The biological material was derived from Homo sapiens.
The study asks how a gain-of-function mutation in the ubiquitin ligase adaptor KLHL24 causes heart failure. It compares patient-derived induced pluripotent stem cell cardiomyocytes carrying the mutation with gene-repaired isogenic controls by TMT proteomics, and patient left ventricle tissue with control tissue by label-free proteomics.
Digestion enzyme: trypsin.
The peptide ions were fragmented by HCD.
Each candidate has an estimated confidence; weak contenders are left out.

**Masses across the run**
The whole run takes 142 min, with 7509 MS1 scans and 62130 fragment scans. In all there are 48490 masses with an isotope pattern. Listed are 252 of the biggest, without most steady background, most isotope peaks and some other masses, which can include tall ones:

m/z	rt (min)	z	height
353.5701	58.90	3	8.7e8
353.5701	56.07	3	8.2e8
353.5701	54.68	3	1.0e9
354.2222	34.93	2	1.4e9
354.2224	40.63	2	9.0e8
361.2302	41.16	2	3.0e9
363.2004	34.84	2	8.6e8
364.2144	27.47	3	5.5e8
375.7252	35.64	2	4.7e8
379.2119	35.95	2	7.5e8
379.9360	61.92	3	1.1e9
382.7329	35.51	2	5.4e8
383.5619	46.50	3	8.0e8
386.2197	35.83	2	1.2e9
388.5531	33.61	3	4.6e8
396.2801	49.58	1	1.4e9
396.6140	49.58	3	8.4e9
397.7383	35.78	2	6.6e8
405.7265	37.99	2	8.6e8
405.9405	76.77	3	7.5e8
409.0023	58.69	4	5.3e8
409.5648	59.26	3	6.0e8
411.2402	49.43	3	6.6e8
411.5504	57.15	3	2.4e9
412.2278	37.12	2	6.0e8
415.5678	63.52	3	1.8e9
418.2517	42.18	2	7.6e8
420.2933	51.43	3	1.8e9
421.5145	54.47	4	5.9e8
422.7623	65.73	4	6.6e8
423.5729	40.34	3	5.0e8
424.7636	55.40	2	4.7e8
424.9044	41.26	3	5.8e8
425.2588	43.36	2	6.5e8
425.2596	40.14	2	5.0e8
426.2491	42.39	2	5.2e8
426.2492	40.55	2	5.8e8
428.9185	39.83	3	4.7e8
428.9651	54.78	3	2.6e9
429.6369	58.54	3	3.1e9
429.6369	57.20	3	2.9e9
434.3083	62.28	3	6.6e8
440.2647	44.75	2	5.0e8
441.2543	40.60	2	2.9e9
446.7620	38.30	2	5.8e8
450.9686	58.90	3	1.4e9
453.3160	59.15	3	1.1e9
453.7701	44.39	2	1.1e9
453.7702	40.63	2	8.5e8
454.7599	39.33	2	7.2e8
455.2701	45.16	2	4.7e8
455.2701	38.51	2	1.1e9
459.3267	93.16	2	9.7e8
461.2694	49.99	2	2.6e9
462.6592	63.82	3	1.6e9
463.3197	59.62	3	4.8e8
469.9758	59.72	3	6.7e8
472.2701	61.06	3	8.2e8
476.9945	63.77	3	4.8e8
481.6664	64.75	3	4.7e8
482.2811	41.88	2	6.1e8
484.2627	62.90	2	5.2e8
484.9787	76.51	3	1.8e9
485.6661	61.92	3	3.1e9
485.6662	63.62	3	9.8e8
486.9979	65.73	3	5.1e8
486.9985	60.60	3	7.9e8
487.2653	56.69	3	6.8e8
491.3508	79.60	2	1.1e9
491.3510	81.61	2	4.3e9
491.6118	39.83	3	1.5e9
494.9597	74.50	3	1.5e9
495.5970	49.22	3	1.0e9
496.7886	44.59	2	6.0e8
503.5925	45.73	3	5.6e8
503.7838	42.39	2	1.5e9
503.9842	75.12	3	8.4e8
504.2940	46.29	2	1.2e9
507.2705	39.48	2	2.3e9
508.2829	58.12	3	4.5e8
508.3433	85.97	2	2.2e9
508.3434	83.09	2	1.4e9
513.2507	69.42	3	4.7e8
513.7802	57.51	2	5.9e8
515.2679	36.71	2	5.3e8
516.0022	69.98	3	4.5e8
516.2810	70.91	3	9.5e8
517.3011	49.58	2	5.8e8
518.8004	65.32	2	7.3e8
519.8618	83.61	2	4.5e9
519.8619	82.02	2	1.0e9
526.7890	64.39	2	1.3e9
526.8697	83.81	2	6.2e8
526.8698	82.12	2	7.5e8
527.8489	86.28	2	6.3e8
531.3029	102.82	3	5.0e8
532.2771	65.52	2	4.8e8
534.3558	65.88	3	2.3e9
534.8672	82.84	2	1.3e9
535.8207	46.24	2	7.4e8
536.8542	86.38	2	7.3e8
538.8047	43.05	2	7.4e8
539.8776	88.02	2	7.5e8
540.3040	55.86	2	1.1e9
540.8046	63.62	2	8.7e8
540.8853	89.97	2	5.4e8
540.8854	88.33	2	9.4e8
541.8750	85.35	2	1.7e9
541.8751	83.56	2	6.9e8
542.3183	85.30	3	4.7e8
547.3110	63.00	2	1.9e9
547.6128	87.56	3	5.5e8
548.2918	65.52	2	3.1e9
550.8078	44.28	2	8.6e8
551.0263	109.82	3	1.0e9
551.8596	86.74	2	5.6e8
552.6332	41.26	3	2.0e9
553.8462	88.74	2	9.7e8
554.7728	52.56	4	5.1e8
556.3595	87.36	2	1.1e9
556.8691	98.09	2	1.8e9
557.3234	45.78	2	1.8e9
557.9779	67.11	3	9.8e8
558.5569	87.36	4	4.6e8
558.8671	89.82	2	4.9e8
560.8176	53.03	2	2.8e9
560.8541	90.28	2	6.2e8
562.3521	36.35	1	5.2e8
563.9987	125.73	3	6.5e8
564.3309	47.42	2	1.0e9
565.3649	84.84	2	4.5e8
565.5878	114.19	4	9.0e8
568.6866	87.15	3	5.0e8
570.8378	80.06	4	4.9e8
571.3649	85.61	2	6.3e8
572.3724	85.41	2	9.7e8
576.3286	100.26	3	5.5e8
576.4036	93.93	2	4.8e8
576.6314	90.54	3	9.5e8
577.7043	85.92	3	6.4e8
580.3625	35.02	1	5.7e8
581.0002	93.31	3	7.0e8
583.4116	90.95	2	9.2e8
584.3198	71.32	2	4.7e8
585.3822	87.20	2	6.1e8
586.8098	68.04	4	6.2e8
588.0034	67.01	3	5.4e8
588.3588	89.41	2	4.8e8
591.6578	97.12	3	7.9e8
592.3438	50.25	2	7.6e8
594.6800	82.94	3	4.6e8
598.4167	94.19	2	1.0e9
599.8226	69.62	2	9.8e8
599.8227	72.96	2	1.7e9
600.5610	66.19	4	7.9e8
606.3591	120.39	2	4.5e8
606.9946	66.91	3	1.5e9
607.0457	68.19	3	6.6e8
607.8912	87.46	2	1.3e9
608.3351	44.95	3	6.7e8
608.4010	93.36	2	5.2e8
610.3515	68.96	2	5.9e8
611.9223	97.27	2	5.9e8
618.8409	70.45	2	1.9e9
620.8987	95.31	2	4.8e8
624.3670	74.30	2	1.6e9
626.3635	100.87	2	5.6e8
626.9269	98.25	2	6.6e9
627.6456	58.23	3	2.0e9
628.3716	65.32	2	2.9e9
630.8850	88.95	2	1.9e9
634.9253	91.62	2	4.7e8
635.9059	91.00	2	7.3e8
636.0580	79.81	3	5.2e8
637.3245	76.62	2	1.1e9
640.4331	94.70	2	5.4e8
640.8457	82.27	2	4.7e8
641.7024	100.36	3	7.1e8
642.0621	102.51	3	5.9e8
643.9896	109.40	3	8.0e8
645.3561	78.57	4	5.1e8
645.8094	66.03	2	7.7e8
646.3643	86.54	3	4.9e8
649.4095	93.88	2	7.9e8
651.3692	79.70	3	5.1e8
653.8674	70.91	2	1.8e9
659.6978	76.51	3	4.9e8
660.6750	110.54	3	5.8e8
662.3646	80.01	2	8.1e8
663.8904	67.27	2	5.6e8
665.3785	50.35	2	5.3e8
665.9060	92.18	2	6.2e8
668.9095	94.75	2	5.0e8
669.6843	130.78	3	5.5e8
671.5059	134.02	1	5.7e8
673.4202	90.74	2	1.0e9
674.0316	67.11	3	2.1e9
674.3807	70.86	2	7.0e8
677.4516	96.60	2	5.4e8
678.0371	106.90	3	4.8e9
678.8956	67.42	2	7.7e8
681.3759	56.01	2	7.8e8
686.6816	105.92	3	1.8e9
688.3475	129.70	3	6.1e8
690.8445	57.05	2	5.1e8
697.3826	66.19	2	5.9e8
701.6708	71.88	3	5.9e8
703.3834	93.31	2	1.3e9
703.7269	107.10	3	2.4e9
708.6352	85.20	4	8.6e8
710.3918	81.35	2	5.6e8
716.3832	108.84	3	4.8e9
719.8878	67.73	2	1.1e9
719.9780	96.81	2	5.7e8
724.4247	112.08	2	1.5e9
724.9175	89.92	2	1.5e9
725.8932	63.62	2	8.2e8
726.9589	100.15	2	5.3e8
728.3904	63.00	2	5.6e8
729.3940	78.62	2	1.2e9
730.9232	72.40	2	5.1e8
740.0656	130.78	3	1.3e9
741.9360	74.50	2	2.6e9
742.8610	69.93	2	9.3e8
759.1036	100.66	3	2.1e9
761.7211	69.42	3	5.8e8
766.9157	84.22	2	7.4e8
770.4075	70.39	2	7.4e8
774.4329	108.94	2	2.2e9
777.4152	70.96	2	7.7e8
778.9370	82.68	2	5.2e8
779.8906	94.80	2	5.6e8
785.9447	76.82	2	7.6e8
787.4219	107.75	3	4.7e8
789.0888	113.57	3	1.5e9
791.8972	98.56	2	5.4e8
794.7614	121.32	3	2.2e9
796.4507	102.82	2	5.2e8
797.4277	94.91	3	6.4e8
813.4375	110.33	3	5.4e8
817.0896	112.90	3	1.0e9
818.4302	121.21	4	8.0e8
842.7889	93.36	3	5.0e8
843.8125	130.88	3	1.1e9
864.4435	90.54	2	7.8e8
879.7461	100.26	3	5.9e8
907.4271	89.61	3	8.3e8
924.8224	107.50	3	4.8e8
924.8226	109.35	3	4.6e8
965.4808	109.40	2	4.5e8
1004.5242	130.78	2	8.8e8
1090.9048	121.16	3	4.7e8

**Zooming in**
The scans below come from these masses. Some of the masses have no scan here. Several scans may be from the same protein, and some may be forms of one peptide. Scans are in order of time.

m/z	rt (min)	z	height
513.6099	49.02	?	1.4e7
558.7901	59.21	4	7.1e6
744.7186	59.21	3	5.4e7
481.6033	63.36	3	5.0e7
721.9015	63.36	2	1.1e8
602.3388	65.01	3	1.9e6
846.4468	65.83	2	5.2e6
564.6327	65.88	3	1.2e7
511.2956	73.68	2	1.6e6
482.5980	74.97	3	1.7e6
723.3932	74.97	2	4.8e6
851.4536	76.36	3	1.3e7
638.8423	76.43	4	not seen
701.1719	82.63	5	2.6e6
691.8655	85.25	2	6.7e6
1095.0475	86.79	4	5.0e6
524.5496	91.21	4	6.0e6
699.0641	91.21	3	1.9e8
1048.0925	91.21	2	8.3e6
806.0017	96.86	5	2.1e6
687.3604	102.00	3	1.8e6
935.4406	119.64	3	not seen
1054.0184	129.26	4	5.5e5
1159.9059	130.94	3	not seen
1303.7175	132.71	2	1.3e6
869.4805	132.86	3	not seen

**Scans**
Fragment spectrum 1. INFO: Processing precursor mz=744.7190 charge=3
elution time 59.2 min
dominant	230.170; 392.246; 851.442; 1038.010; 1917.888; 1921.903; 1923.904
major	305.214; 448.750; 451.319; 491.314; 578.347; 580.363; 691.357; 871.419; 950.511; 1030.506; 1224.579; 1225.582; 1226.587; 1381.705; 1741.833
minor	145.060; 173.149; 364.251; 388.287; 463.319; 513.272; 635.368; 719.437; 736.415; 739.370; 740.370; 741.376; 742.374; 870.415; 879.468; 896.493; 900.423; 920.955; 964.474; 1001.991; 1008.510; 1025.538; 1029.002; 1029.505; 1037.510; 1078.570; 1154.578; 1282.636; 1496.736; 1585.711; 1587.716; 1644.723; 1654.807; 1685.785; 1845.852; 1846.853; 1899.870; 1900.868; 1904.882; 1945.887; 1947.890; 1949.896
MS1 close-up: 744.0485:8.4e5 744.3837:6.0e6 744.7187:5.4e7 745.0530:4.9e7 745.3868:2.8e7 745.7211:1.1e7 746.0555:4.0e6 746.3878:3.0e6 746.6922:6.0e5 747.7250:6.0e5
Marked peaks:
851.44	b6+
392.25	b1+
691.36	y8++
305.21	cleaved tag
1741.83	y12+
491.31	b2+
448.75	y4++
578.35	b3+
451.32	y1+
871.42	y12++
580.36	y2+
1381.71	y8+
950.51	b7+
1282.64	y7+
896.49	y4+
1154.58	y6+
1654.81	y11+
719.44	y3-NH3+
463.32	a2+
1025.54	y5+
1496.74	y9+
635.37	b4+
920.96	y13++
364.25	a1+
1008.51	y5-NH3+
513.27	y5++
879.47	y4-NH3+
736.42	b5+
1078.57	b8+
145.06	internal-SG
Proposed peptide: [TMTpro]-SVSGTDVQEEC[Carbamidomethyl]REK[TMTpro]
Probability correct: 99%
From: Nuclear autoantigenic sperm protein (NASP, P49321)

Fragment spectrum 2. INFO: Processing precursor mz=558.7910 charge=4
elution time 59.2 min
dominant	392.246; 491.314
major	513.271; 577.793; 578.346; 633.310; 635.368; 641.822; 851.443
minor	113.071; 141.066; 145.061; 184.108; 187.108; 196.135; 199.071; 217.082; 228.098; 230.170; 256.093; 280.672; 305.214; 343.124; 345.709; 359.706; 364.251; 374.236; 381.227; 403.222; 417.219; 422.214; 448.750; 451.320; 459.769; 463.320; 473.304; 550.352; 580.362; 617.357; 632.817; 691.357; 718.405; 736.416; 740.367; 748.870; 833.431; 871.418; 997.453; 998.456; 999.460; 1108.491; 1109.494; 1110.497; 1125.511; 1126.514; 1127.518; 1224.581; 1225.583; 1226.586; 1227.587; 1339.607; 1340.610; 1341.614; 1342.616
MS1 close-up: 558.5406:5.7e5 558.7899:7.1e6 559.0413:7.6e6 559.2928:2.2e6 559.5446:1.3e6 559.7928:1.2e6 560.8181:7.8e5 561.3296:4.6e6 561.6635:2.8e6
The same neutral mass as scan 1, at another charge and at about the same time. Shared peaks include that scan's b5+, b6+, y1+, y2+, y4++, y5++, y8++ and y12++.
Marked peaks:
392.25	b1+
491.31	b2+
641.82	y7++
851.44	b6+
578.35	b3+
577.79	y6++
635.37	b4+
633.31	y7-NH3++
513.27	y5++
691.36	y8++
187.11	internal-VS
448.75	y4++
463.32	a2+
748.87	y9++
305.21	cleaved tag
473.30	b2-H2O+
451.32	y1+
833.43	b6-H2O+
145.06	internal-SG
632.82	y7-H2O++
580.36	y2+
217.08	internal-TD
364.25	a1+
736.42	b5+
617.36	b4-H2O+
199.07	internal-TD-H2O
718.41	b5-H2O+
550.35	a3+
871.42	y12++
Proposed peptide: [TMTpro]-SVSGTDVQEEC[Carbamidomethyl]REK[TMTpro]
Probability correct: 99%
From: Nuclear autoantigenic sperm protein (NASP, P49321)

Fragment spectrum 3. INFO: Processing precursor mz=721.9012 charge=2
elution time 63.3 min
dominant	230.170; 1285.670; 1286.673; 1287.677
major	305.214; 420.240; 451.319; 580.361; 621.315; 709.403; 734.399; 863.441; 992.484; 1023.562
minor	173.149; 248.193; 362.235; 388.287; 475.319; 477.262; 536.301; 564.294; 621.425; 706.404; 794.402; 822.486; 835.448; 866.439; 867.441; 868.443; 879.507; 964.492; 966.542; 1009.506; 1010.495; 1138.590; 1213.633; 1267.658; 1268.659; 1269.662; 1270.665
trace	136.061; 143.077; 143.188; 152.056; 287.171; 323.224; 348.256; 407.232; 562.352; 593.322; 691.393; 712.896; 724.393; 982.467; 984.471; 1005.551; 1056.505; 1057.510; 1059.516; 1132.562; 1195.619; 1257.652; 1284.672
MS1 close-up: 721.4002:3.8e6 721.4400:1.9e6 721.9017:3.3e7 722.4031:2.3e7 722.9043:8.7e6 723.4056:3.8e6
Marked peaks:
420.24	b1+
451.32	y1+
863.44	b6+
1023.56	y7+
305.21	cleaved tag
580.36	y2+
734.40	b5+
621.32	b4+
709.40	y3+
992.48	b7+
706.40	a5+
564.29	b3+
477.26	b2+
879.51	y5+
536.30	a3+
822.49	y4+
835.45	a6+
964.49	a7+
966.54	y6+
562.35	y2-H2O+
691.39	y3-H2O+
593.32	a4+
712.90	parent-H2O++
1005.55	y7-H2O+
Proposed peptide: [TMTpro]-DGSGLEEK[TMTpro]
Probability correct: 99%
From: Nuclear autoantigenic sperm protein (NASP, P49321)

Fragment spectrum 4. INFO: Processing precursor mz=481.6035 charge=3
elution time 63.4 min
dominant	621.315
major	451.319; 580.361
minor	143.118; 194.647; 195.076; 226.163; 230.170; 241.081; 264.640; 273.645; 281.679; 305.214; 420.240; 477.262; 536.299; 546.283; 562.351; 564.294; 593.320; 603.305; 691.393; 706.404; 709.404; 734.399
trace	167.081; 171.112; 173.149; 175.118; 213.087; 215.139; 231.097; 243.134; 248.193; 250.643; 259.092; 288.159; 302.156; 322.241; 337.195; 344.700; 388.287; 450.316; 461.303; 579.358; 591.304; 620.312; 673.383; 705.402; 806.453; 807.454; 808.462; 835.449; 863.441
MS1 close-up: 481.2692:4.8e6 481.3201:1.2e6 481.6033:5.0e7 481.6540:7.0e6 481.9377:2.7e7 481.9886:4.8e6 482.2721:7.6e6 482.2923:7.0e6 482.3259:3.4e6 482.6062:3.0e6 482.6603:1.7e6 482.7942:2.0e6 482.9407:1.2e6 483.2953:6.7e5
Same neutral mass as scan 3, in a different charge state and at about the same time. Recurring here: scan 3's b2+, b3+, b4+, b5+, b6+, y1+, y2+ and y3+.
Marked peaks:
621.32	b4+
451.32	y1+
580.36	y2+
564.29	b3+
734.40	b5+
706.40	a5+
305.21	cleaved tag
709.40	y3+
562.35	y2-H2O+
546.28	b3-H2O+
420.24	b1+
593.32	a4+
603.31	b4-H2O+
691.39	y3-H2O+
281.68	y2-H2O++
241.08	internal-EE-H2O
477.26	b2+
143.12	internal-GL-CO
226.16	y1++
536.30	a3+
863.44	b6+
215.14	internal-LE-CO
231.10	internal-EE-CO
259.09	internal-EE
243.13	internal-LE
171.11	internal-GL
835.45	a6+
Proposed peptide: [TMTpro]-DGSGLEEK[TMTpro]
Probability correct: 99%
From: Nuclear autoantigenic sperm protein (NASP, P49321)

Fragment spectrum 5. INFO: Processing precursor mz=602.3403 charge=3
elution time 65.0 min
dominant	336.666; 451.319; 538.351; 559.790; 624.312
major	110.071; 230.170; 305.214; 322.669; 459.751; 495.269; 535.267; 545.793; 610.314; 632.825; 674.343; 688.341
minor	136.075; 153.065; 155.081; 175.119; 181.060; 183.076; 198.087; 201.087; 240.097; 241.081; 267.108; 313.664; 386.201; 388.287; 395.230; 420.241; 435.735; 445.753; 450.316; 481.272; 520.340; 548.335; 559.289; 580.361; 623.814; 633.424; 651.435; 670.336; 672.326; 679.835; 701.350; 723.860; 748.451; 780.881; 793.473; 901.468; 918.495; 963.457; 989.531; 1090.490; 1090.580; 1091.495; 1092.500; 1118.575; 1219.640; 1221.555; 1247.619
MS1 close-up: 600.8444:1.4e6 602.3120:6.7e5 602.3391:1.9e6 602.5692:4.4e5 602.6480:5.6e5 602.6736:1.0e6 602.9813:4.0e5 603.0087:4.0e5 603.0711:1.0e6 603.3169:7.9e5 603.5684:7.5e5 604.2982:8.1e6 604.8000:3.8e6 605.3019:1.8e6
Marked peaks:
451.32	y1+
336.67	b3++
110.07	immonium H
305.21	cleaved tag
535.27	b2+
672.33	b3+
386.20	b4++
580.36	y2+
420.24	b1+
435.74	b5++
793.47	y5+
Proposed peptide: [TMTpro]-DN[Deamidated]HVVAAGGVEK[TMTpro]
Probability correct: 99%
From: Nicotinate-nucleotide pyrophosphorylase [carboxylating] (QPRT, Q15274)

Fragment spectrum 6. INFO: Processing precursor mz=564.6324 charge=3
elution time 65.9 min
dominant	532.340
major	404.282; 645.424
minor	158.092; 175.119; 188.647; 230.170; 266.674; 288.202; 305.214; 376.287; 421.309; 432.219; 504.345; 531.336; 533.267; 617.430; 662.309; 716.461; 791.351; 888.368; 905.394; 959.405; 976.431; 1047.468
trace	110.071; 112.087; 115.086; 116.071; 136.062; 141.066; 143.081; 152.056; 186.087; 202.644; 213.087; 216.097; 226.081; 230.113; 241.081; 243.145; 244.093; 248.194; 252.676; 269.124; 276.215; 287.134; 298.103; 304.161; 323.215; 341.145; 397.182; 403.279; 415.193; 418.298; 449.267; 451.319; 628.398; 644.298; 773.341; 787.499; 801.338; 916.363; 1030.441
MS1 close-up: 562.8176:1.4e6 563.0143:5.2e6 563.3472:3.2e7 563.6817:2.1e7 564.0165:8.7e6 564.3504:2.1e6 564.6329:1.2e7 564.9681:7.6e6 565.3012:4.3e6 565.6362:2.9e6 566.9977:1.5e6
Marked peaks:
532.34	b2+
404.28	b1+
645.42	b3+
175.12	y1+
533.27	y4+
662.31	y5+
976.43	y8+
905.39	y7+
791.35	y6+
716.46	b4+
305.21	cleaved tag
376.29	a1+
1047.47	y9+
158.09	y1-NH3+
959.41	y8-NH3+
617.43	a3+
888.37	y7-NH3+
504.35	a2+
432.22	y3+
304.16	y2+
186.09	internal-AN
773.34	y6-H2O+
1030.44	y9-NH3+
115.09	internal-AA-CO
287.13	y2-NH3+
644.30	y5-H2O+
787.50	b5+
415.19	y3-NH3+
230.11	internal-TQ
244.09	internal-NE
216.10	internal-NE-CO
143.08	internal-AA
226.08	internal-NE-H2O
112.09	immonium R-NH3
628.40	b3-NH3+
Proposed peptide: [TMTpro]-VQIAANEETQER
Probability correct: 99%
From: Nuclear autoantigenic sperm protein (NASP, P49321)

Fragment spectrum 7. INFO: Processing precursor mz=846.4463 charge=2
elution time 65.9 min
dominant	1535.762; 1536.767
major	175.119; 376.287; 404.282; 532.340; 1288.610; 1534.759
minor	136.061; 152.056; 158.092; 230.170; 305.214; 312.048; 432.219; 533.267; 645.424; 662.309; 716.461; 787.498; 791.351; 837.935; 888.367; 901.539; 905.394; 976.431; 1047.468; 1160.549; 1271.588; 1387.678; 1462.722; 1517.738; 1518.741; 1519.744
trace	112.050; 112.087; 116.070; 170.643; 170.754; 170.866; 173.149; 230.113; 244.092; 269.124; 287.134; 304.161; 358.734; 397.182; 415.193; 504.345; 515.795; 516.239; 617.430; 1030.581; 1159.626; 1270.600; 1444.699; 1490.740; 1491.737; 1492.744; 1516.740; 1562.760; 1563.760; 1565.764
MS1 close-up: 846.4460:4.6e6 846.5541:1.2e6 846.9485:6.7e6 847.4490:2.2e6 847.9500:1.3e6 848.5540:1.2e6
Same neutral mass as scan 6, in a different charge state and at about the same time. The peaks in common include that scan's y2+, y3+, y4+, y5+, y6+, y7+, y8+ and y9+.
Marked peaks:
404.28	b1+
175.12	y1+
532.34	b2+
1288.61	y11+
376.29	a1+
1047.47	y9+
533.27	y4+
305.21	cleaved tag
662.31	y5+
645.42	b3+
716.46	b4+
1160.55	y10+
976.43	y8+
1271.59	y11-NH3+
787.50	b5+
158.09	y1-NH3+
905.39	y7+
888.37	y7-NH3+
791.35	y6+
432.22	y3+
901.54	b6+
837.94	parent-NH3++
617.43	a3+
287.13	y2-NH3+
112.09	immonium R-NH3
1030.58	b7+
516.24	y4-NH3+
1270.60	y11-H2O+
304.16	y2+
244.09	internal-NE
415.19	y3-NH3+
1159.63	b8+
504.35	a2+
230.11	internal-TQ
Proposed peptide: [TMTpro]-VQIAANEETQER
Probability correct: 99%
From: Nuclear autoantigenic sperm protein (NASP, P49321)

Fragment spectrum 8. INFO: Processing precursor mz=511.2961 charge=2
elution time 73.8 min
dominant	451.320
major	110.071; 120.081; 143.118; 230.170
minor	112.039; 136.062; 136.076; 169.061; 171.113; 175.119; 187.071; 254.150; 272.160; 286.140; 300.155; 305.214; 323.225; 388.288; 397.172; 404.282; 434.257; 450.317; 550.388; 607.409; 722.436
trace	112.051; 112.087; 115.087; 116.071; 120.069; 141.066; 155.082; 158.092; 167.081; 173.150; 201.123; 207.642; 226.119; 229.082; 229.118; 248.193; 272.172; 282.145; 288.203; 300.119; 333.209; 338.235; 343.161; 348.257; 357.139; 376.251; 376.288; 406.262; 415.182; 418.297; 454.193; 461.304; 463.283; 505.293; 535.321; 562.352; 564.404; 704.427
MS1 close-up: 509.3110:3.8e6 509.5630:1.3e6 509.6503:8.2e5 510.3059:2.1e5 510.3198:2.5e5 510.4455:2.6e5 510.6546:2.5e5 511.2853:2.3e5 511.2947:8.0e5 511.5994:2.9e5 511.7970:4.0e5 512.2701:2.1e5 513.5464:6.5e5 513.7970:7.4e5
Marked peaks:
451.32	y1+
305.21	cleaved tag
607.41	y3+
169.06	b2-H2O+
286.14	internal-GLD
722.44	y4+
272.16	a3+
550.39	y2+
397.17	b4-H2O+
300.16	b3+
187.07	b2+
343.16	internal-GLDG
454.19	b5-H2O+
704.43	y4-H2O+
282.15	b3-H2O+
415.18	b4+
Proposed peptide: [Acetyl]-SGLDGVK[TMTpro]
Probability correct: 99%
From: Testis-specific Y-encoded-like protein 1 (TSPYL1, Q9H0U9)

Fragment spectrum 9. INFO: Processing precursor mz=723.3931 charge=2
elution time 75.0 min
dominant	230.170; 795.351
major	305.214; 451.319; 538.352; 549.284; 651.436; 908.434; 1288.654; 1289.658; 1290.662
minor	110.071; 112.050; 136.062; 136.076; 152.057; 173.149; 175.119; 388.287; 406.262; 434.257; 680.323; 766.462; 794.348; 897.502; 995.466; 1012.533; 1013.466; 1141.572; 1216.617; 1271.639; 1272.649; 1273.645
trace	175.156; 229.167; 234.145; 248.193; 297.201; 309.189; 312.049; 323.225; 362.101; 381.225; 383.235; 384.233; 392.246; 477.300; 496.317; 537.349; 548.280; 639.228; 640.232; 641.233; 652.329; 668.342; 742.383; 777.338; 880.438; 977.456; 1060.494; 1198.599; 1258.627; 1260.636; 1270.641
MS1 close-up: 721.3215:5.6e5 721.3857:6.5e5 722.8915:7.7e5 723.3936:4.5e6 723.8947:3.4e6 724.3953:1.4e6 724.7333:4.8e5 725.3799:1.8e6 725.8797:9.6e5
Marked peaks:
795.35	b4+
549.28	b2+
538.35	y2+
451.32	y1+
651.44	y3+
305.21	cleaved tag
908.43	b5+
434.26	b1+
897.50	y5+
995.47	b6+
680.32	b3+
406.26	a1+
766.46	y4+
1012.53	y6+
880.44	a5+
362.10	internal-DMD
777.34	b4-H2O+
652.33	a3+
977.46	b6-H2O+
Proposed peptide: [TMTpro]-EDMDISK[TMTpro]
Probability correct: 99%
From: Nuclear autoantigenic sperm protein (NASP, P49321)

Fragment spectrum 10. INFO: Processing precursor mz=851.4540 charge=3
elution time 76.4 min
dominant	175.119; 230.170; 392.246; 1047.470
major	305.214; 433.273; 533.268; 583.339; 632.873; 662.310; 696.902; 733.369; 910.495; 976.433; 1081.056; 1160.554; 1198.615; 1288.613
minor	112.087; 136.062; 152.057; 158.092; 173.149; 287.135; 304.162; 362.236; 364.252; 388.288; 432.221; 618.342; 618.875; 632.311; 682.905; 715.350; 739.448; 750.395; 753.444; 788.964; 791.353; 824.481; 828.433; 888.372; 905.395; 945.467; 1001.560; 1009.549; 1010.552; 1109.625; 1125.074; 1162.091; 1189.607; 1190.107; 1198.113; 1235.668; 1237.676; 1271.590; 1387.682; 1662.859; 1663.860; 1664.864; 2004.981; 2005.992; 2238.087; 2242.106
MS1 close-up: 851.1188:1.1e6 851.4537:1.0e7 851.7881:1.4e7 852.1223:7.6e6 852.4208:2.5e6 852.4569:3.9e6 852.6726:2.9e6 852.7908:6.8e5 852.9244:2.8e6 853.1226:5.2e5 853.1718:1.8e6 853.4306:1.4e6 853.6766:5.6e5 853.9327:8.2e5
Compared with scan 7, the neutral mass is about 860.46 Da heavier. Recurring here: scan 7's y4+, y5+, y6+, y7+, y8+, y9+, y10+ and y11+.
Marked peaks:
392.25	b1+
1047.47	y9+
175.12	y1+
733.37	b4+
1288.61	y11+
1160.55	y10+
533.27	y4+
976.43	y8+
696.90	b7++
305.21	cleaved tag
662.31	y5+
910.50	y13++
1081.06	y16++
632.87	b6++
583.34	b5++
1387.68	y12+
905.40	y7+
364.25	a1+
788.96	b9++
753.44	b8++
1271.59	y11-NH3+
791.35	y6+
1010.55	b13++
618.34	b3+
158.09	y1-NH3+
1001.56	internal-PEDK[TMTpro]VQ
304.16	y2+
824.48	b10++
432.22	y3+
888.37	y7-NH3+
287.14	y2-NH3+
112.09	immonium R-NH3
Proposed peptide: [TMTpro]-SPEDK[TMTpro]VQIAANEETQER
Probability correct: 99%
From: Nuclear autoantigenic sperm protein (NASP, P49321)

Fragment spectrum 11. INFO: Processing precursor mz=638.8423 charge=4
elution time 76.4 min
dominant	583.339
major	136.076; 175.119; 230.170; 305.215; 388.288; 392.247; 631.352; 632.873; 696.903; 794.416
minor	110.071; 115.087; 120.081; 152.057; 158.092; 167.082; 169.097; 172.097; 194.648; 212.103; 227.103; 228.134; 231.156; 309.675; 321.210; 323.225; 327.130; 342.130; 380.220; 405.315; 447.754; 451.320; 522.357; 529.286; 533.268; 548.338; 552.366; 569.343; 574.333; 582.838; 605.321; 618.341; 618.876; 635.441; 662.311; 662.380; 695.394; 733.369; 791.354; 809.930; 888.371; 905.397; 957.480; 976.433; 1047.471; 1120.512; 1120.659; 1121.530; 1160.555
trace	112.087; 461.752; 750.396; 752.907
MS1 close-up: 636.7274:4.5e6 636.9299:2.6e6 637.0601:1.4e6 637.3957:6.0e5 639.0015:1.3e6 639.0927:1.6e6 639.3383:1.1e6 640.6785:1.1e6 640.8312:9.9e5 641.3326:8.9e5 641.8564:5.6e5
The same neutral mass as scan 10, at another charge and at about the same time. Recurring here: that scan's y1+, y4+, y5+, y6+, y7+, y8+, y9+ and y10+.
Marked peaks:
583.34	b5++
392.25	b1+
696.90	b7++
305.22	cleaved tag
632.87	b6++
175.12	y1+
976.43	y8+
733.37	b4+
1047.47	y9+
905.40	y7+
662.31	y5+
533.27	y4+
548.34	internal-DK[TMTpro]
574.33	b5-H2O++
618.34	b3+
342.13	internal-PED
791.35	y6+
158.09	y1-NH3+
1160.56	y10+
228.13	internal-VQ
888.37	y7-NH3+
227.10	internal-PE
112.09	immonium R-NH3
Proposed peptide: [TMTpro]-SPEDK[TMTpro]VQIAANEETQER
Probability correct: 99%
From: Nuclear autoantigenic sperm protein (NASP, P49321)

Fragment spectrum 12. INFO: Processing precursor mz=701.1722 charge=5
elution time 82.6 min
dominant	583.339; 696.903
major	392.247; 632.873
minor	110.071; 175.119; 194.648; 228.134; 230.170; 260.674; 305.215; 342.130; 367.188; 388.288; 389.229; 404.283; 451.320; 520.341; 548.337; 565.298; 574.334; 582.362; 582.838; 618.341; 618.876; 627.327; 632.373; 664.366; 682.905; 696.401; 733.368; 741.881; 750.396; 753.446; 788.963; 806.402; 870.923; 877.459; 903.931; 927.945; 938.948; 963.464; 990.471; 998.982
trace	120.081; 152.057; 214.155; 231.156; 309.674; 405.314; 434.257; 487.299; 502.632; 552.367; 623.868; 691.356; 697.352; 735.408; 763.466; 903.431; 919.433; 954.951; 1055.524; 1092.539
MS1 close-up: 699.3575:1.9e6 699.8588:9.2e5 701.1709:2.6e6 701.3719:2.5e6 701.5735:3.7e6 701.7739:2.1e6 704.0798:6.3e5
Compared with scan 10, this peptide measures about 949.48 Da heavier. Shared peaks include scan 10's b1+, b3+, b4+, b5++, b6++, b7++, b8++ and b9++.
Marked peaks:
583.34	b5++
696.90	b7++
632.87	b6++
392.25	b1+
451.32	y1+
305.22	cleaved tag
741.88	y9++
733.37	b4+
806.40	y10++
927.95	y12++
963.46	y13++
753.45	b8++
342.13	internal-PED
788.96	b9++
998.98	y14++
870.92	y11++
582.36	y2+
618.34	b3+
520.34	internal-DK[TMTpro]-CO
228.13	internal-VQ
574.33	b5-H2O++
548.34	internal-DK[TMTpro]
627.33	y7++
990.47	y14-NH3++
691.36	y8++
954.95	y13-NH3++
919.43	y12-NH3++
1055.52	y15++
623.87	b6-H2O++
Proposed peptide: [TMTpro]-SPEDK[TMTpro]VQIAANEETQEREEQMK[TMTpro]
Probability correct: 99%
From: Nuclear autoantigenic sperm protein (NASP, P49321)

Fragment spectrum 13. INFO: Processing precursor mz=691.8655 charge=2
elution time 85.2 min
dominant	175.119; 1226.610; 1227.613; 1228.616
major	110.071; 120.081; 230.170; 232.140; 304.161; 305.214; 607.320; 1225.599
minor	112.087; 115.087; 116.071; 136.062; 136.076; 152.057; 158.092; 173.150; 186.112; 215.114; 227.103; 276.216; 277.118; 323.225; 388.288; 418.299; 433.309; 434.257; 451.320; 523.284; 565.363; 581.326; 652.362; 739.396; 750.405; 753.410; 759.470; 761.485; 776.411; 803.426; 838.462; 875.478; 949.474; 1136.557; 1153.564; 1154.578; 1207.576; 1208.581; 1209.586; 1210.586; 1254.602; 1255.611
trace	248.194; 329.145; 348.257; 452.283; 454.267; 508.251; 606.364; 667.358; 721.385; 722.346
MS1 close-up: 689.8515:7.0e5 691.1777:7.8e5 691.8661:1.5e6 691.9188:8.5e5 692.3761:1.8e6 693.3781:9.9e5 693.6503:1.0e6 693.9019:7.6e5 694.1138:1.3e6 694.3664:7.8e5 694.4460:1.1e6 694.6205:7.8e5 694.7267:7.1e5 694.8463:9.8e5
Marked peaks:
175.12	y1+
120.08	immonium F
607.32	y5+
232.14	y2+
305.21	cleaved tag
304.16	y5++
776.41	b4+
158.09	y1-NH3+
434.26	b1+
949.47	y8+
112.09	immonium R-NH3
875.48	b5+
215.11	y2-NH3+
508.25	y4+
329.15	internal-NDV
722.35	y6+
Proposed peptide: [TMTpro]-EINDVFEGR
Probability correct: 99%
From: Alpha-catulin (CTNNAL1, Q9UBT7)

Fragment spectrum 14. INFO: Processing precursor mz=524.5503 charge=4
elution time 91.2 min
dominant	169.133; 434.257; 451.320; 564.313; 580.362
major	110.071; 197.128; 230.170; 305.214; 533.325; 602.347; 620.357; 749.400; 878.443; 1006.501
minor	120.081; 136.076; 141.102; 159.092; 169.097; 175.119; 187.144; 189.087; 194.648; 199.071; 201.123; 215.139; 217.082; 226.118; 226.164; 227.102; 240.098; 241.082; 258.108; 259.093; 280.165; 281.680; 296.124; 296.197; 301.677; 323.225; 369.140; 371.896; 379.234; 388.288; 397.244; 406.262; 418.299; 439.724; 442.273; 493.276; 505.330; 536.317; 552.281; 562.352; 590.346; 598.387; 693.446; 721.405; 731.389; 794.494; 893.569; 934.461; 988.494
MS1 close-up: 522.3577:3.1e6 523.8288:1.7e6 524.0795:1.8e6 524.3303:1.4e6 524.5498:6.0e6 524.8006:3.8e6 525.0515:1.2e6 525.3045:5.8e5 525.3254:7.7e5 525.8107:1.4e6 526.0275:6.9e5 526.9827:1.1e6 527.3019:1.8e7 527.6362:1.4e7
Marked peaks:
451.32	y1+
434.26	b1+
580.36	y2+
169.13	internal-PV-CO
533.33	b2+
197.13	internal-PV
749.40	b4+
620.36	b3+
1006.50	b6+
305.21	cleaved tag
602.35	b3-H2O+
878.44	b5+
562.35	y2-H2O+
187.14	internal-TL-CO
794.49	y4+
693.45	y3+
241.08	internal-EE-H2O
296.20	internal-PVV
240.10	internal-EQ-H2O
281.68	y2-H2O++
199.07	internal-SE-H2O
406.26	a1+
505.33	a2+
893.57	y5+
258.11	internal-EQ
215.14	internal-TL
217.08	internal-SE
721.41	a4+
201.12	internal-VT
731.39	b4-H2O+
226.16	y1++
397.24	internal-PVVT
988.49	b6-H2O+
259.09	internal-EE
226.12	internal-QP
189.09	internal-SE-CO
Proposed peptide: [TMTpro]-EVSEEQPVVTLEK[TMTpro]
Probability correct: 99%
From: Nuclear autoantigenic sperm protein (NASP, P49321)

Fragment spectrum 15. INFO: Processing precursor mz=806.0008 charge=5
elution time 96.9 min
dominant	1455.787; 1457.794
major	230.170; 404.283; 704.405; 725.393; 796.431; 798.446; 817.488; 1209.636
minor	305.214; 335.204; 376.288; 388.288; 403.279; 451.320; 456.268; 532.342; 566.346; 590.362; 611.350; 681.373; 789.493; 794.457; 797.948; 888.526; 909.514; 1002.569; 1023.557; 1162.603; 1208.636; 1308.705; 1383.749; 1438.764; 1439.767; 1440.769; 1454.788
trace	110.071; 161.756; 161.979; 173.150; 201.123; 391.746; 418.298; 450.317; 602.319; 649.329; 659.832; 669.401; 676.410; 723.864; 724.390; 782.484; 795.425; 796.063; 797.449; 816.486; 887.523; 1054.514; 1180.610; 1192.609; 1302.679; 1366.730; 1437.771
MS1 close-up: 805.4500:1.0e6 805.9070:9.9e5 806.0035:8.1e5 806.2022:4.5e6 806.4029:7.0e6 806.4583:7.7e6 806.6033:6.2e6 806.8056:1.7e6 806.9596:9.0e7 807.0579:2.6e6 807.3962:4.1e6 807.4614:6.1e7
Marked peaks:
451.32	y1+
681.37	y3+
305.21	cleaved tag
566.35	y2+
794.46	y4+
456.27	b5++
335.20	b3++
532.34	b2+
669.40	b3+
391.75	b4++
659.83	b8++
723.86	b9++
110.07	immonium H
796.06	b14+++
418.30	b1+
782.48	b4+
602.32	b7++
Proposed peptide: [TMTpro]-INHLEYEDQYK[TMTpro]DDNFGEGNDGGILDDK[TMTpro]
Probability correct: 90%
From: Double-strand-break repair protein rad21 homolog (RAD21, O60216)
Likely also present: [TMTpro]-VWNLANC[Carbamidomethyl]K[TMTpro] (2+), giving b2+ 590.36, y2+ 611.35, b3+ 704.41, y3+ 725.39, y4+ 796.43, b4+ 817.49, b5+ 888.53, y5+ 909.51, b6+ 1002.57, y6+ 1023.56, b7+ 1162.60, y7+ 1209.64

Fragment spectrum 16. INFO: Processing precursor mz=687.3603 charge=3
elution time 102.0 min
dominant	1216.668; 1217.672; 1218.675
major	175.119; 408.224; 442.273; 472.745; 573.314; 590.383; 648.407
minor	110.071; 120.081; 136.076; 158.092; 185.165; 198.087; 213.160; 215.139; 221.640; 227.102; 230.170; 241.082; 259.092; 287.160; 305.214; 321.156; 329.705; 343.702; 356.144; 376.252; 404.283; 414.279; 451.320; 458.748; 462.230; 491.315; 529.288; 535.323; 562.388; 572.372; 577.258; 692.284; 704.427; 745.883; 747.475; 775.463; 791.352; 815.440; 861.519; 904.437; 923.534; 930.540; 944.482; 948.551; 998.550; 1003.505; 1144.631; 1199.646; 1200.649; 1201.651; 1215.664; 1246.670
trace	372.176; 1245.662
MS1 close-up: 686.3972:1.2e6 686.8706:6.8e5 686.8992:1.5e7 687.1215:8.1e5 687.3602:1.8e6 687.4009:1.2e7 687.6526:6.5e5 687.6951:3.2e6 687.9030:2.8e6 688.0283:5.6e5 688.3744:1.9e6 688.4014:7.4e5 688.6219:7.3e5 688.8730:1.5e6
Marked peaks:
472.75	b5++
442.27	b1+
175.12	y1+
408.22	b4++
573.31	b2+
462.23	y4+
904.44	y8+
791.35	y7+
287.16	b2++
577.26	y5+
1003.51	y9+
692.28	y6+
944.48	b5+
305.21	cleaved tag
343.70	b3++
110.07	immonium H
158.09	y1-NH3+
221.64	b1++
815.44	b4+
414.28	a1+
529.29	b6++
372.18	internal-IEE
Proposed peptide: [TMTpro]-HMIEEIVLVDDASER
Probability correct: 99%
From: Polypeptide N-acetylgalactosaminyltransferase 1 (GALNT1, Q10472)

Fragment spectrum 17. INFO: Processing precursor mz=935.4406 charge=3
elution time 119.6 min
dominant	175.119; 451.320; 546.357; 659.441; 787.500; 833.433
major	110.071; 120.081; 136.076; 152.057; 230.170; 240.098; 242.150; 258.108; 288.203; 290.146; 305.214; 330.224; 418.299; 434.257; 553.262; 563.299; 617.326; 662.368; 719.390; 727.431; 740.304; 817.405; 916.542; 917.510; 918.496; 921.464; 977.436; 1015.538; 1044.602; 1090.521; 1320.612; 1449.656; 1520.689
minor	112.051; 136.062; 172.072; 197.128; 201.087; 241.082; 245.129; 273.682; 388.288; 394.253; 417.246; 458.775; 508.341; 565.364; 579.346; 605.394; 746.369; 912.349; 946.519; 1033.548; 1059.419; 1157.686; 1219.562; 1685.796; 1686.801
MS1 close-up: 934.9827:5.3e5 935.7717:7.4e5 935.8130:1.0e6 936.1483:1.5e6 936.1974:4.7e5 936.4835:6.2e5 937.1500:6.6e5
Marked peaks:
175.12	y1+
833.43	b5+
977.44	y17-H2O++
434.26	b1+
120.08	immonium F
290.15	y2+
1015.54	b7-H2O+
740.30	y6+
719.39	b4+
305.21	cleaved tag
563.30	b2+
662.37	b3+
1059.42	y9+
1033.55	b7+
946.52	b6+
912.35	y8+
Proposed peptide: [TMTpro]-EEVGNISILQENDFGDFGMDDR
Probability correct: 99%
From: Double-strand-break repair protein rad21 homolog (RAD21, O60216)

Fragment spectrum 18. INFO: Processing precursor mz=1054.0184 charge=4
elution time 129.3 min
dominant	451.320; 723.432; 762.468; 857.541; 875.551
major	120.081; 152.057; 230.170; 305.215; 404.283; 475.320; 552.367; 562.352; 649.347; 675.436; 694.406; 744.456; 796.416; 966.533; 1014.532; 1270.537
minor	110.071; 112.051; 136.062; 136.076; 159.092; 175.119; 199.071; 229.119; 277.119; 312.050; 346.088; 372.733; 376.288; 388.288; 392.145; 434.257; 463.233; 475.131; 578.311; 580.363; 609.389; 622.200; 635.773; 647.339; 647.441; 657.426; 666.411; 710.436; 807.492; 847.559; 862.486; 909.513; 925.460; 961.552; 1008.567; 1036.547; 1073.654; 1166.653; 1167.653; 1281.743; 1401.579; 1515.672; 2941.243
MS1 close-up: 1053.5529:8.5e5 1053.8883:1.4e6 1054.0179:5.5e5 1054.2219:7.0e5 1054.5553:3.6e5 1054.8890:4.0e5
Marked peaks:
451.32	y1+
649.35	b4+
120.08	immonium F
562.35	y2-H2O+
694.41	y3+
796.42	b5+
1270.54	b9+
305.22	cleaved tag
925.46	b6+
1401.58	b10+
580.36	y2+
346.09	internal-DDD
434.26	b1+
578.31	b3+
475.13	internal-EDDD
1008.57	y6+
807.49	y4+
392.15	internal-FED
Proposed peptide: [TMTpro]-EGSAFEDDDMLVSTTTSNLLLESEQSTSNLNEK[TMTpro]
Probability correct: 90%
From: Double-strand-break repair protein rad21 homolog (RAD21, O60216)

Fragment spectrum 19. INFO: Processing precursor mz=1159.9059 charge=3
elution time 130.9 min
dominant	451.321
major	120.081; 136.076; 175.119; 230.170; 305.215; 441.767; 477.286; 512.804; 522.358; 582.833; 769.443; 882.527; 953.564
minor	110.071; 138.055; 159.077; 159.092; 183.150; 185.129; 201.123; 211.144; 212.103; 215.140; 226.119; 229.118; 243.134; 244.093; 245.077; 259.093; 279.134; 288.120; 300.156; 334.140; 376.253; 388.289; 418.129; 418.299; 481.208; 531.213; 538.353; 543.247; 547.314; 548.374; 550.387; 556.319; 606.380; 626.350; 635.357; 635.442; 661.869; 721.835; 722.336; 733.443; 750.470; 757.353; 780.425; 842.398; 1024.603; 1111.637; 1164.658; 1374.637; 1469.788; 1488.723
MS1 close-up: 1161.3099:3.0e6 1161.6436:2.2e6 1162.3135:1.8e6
Marked peaks:
451.32	y1+
522.36	y2+
305.22	cleaved tag
159.09	immonium W
635.44	y3+
750.47	y4+
1374.64	b9-H3PO4+
733.44	y4-NH3+
842.40	b4+
Proposed peptide: [TMTpro]-S[Phospho]LQENEEEEIGNLELAWDMLDLAK[TMTpro]
Probability correct: 70%
From: Nuclear autoantigenic sperm protein (NASP, P49321), if the peptide is right

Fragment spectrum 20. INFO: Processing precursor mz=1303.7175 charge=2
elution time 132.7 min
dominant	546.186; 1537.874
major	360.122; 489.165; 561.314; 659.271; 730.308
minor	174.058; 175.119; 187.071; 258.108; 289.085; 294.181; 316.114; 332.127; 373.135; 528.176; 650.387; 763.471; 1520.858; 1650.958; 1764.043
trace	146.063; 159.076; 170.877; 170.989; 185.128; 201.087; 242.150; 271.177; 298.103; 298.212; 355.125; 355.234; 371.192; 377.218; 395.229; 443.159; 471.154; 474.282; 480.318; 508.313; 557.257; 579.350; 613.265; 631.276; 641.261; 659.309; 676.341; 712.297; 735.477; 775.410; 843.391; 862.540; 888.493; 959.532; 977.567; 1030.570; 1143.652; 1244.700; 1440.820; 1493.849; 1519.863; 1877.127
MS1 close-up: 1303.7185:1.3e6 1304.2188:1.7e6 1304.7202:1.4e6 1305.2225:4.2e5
Marked peaks:
546.19	b5+
1537.87	y14+
659.27	b6+
730.31	b7+
561.31	y4+
360.12	b3+
489.17	b4+
289.09	b2+
1650.96	y15+
373.14	internal-DAEG
316.11	internal-DAE
258.11	internal-AEG
175.12	y1+
332.13	a3+
528.18	b5-H2O+
1520.86	y14-NH3+
1764.04	y16+
174.06	b1+
187.07	internal-DA
294.18	internal-PPV
201.09	internal-AE
579.35	internal-PPVTLA
471.15	b4-H2O+
1519.86	y14-H2O+
395.23	internal-PPVT
641.26	b6-H2O+
1440.82	y13+
508.31	internal-PPVTL
676.34	y5+
242.15	internal-GLA
712.30	b7-H2O+
631.28	a6+
843.39	b8+
1244.70	y11+
959.53	y8+
1030.57	y9+
1877.13	y17+
371.19	internal-AEGL
146.06	a1+
271.18	y2-NH3+
1143.65	y10+
355.23	internal-GLAL
298.10	internal-DAE-H2O
775.41	y6+
888.49	y7+
298.21	internal-LAL
474.28	y3+
659.31	y5-NH3+
159.08	internal-DA-CO
185.13	internal-LA
Proposed peptide: [Acetyl]-MDAEGLALLLPPVTLAALVDSWLR
Probability correct: 99%
From: Nicotinate-nucleotide pyrophosphorylase [carboxylating] (QPRT, Q15274)

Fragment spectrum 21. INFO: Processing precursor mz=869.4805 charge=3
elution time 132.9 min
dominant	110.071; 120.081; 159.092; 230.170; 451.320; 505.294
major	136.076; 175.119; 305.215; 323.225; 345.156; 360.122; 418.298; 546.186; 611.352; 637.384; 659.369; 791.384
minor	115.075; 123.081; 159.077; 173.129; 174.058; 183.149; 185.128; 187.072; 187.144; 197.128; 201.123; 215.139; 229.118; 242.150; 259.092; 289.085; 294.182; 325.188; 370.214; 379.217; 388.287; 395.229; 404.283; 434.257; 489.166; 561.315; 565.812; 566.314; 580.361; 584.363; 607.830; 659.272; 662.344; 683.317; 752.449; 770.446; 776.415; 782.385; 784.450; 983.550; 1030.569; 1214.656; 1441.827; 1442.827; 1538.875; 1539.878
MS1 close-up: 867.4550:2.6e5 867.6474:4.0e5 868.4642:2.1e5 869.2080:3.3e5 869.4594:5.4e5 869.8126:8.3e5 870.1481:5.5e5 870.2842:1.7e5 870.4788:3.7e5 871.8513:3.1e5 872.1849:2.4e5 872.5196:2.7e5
Marked peaks:
451.32	y1+
120.08	immonium F
505.29	b2+
659.37	b4+
305.22	cleaved tag
637.38	y3+
434.26	b1+
784.45	y4+
580.36	y2+
983.55	b7+
325.19	internal-PIN
Proposed peptide: [TMTpro]-EAPGPINFTVFLTMFGEK[TMTpro]
Probability correct: 90%
From: Myosin regulatory light chain 2, ventricular/cardiac muscle isoform (MYL2, P10916) (or a close relative)

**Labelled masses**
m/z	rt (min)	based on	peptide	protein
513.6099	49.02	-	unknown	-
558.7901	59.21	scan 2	[TMTpro]-SVSGTDVQEEC[Carbamidomethyl]REK[TMTpro]	NASP
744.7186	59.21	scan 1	[TMTpro]-SVSGTDVQEEC[Carbamidomethyl]REK[TMTpro]	NASP
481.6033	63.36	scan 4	[TMTpro]-DGSGLEEK[TMTpro]	NASP
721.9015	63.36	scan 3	[TMTpro]-DGSGLEEK[TMTpro]	NASP
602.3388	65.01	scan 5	[TMTpro]-DN[Deamidated]HVVAAGGVEK[TMTpro]	QPRT
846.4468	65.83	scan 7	[TMTpro]-VQIAANEETQER	NASP
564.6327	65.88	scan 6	[TMTpro]-VQIAANEETQER	NASP
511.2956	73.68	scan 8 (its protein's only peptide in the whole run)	[Acetyl]-SGLDGVK[TMTpro]	TSPYL1 (rests on one peptide)
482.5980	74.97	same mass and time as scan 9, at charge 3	[TMTpro]-EDMDISK[TMTpro]	NASP
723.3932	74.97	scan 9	[TMTpro]-EDMDISK[TMTpro]	NASP
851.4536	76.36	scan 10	[TMTpro]-SPEDK[TMTpro]VQIAANEETQER	NASP
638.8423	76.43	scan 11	[TMTpro]-SPEDK[TMTpro]VQIAANEETQER	NASP
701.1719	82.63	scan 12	[TMTpro]-SPEDK[TMTpro]VQIAANEETQEREEQMK[TMTpro]	NASP
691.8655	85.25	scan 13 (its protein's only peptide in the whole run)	[TMTpro]-EINDVFEGR	CTNNAL1 (rests on one peptide)
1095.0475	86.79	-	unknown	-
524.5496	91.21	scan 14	[TMTpro]-EVSEEQPVVTLEK[TMTpro]	NASP
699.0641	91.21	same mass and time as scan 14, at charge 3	[TMTpro]-EVSEEQPVVTLEK[TMTpro]	NASP
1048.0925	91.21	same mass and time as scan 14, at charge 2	[TMTpro]-EVSEEQPVVTLEK[TMTpro]	NASP
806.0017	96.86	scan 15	[TMTpro]-INHLEYEDQYK[TMTpro]DDNFGEGNDGGILDDK[TMTpro]	RAD21
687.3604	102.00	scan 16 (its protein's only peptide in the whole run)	[TMTpro]-HMIEEIVLVDDASER	GALNT1 (rests on one peptide)
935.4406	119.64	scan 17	[TMTpro]-EEVGNISILQENDFGDFGMDDR	RAD21
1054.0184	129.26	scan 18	[TMTpro]-EGSAFEDDDMLVSTTTSNLLLESEQSTSNLNEK[TMTpro]	RAD21
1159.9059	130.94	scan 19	[TMTpro]-S[Phospho]LQENEEEEIGNLELAWDMLDLAK[TMTpro] (uncertain)	NASP, if the peptide is right
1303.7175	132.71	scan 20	[Acetyl]-MDAEGLALLLPPVTLAALVDSWLR	QPRT
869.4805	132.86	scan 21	[TMTpro]-EAPGPINFTVFLTMFGEK[TMTpro]	MYL2 (or a close relative)

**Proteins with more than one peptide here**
- Scans 1, 2, 3, 4, 6, 7, 9, 10, 11, 12 and 14: 7 peptides of Nuclear autoantigenic sperm protein (NASP, P49321). These scans cover residues 184-190, 244-257, 276-288, 406-413 and 451-472 of its 788 residues. Scan 19 may belong here too.
- Scans 5 and 20: 2 peptides of Nicotinate-nucleotide pyrophosphorylase [carboxylating] (QPRT, Q15274). These scans cover residues 1-24 and 172-183 of its 297 residues.
- Scans 15, 17 and 18: 3 peptides of Double-strand-break repair protein rad21 homolog (RAD21, O60216). These scans cover residues 147-168 and 173-232 of its 631 residues.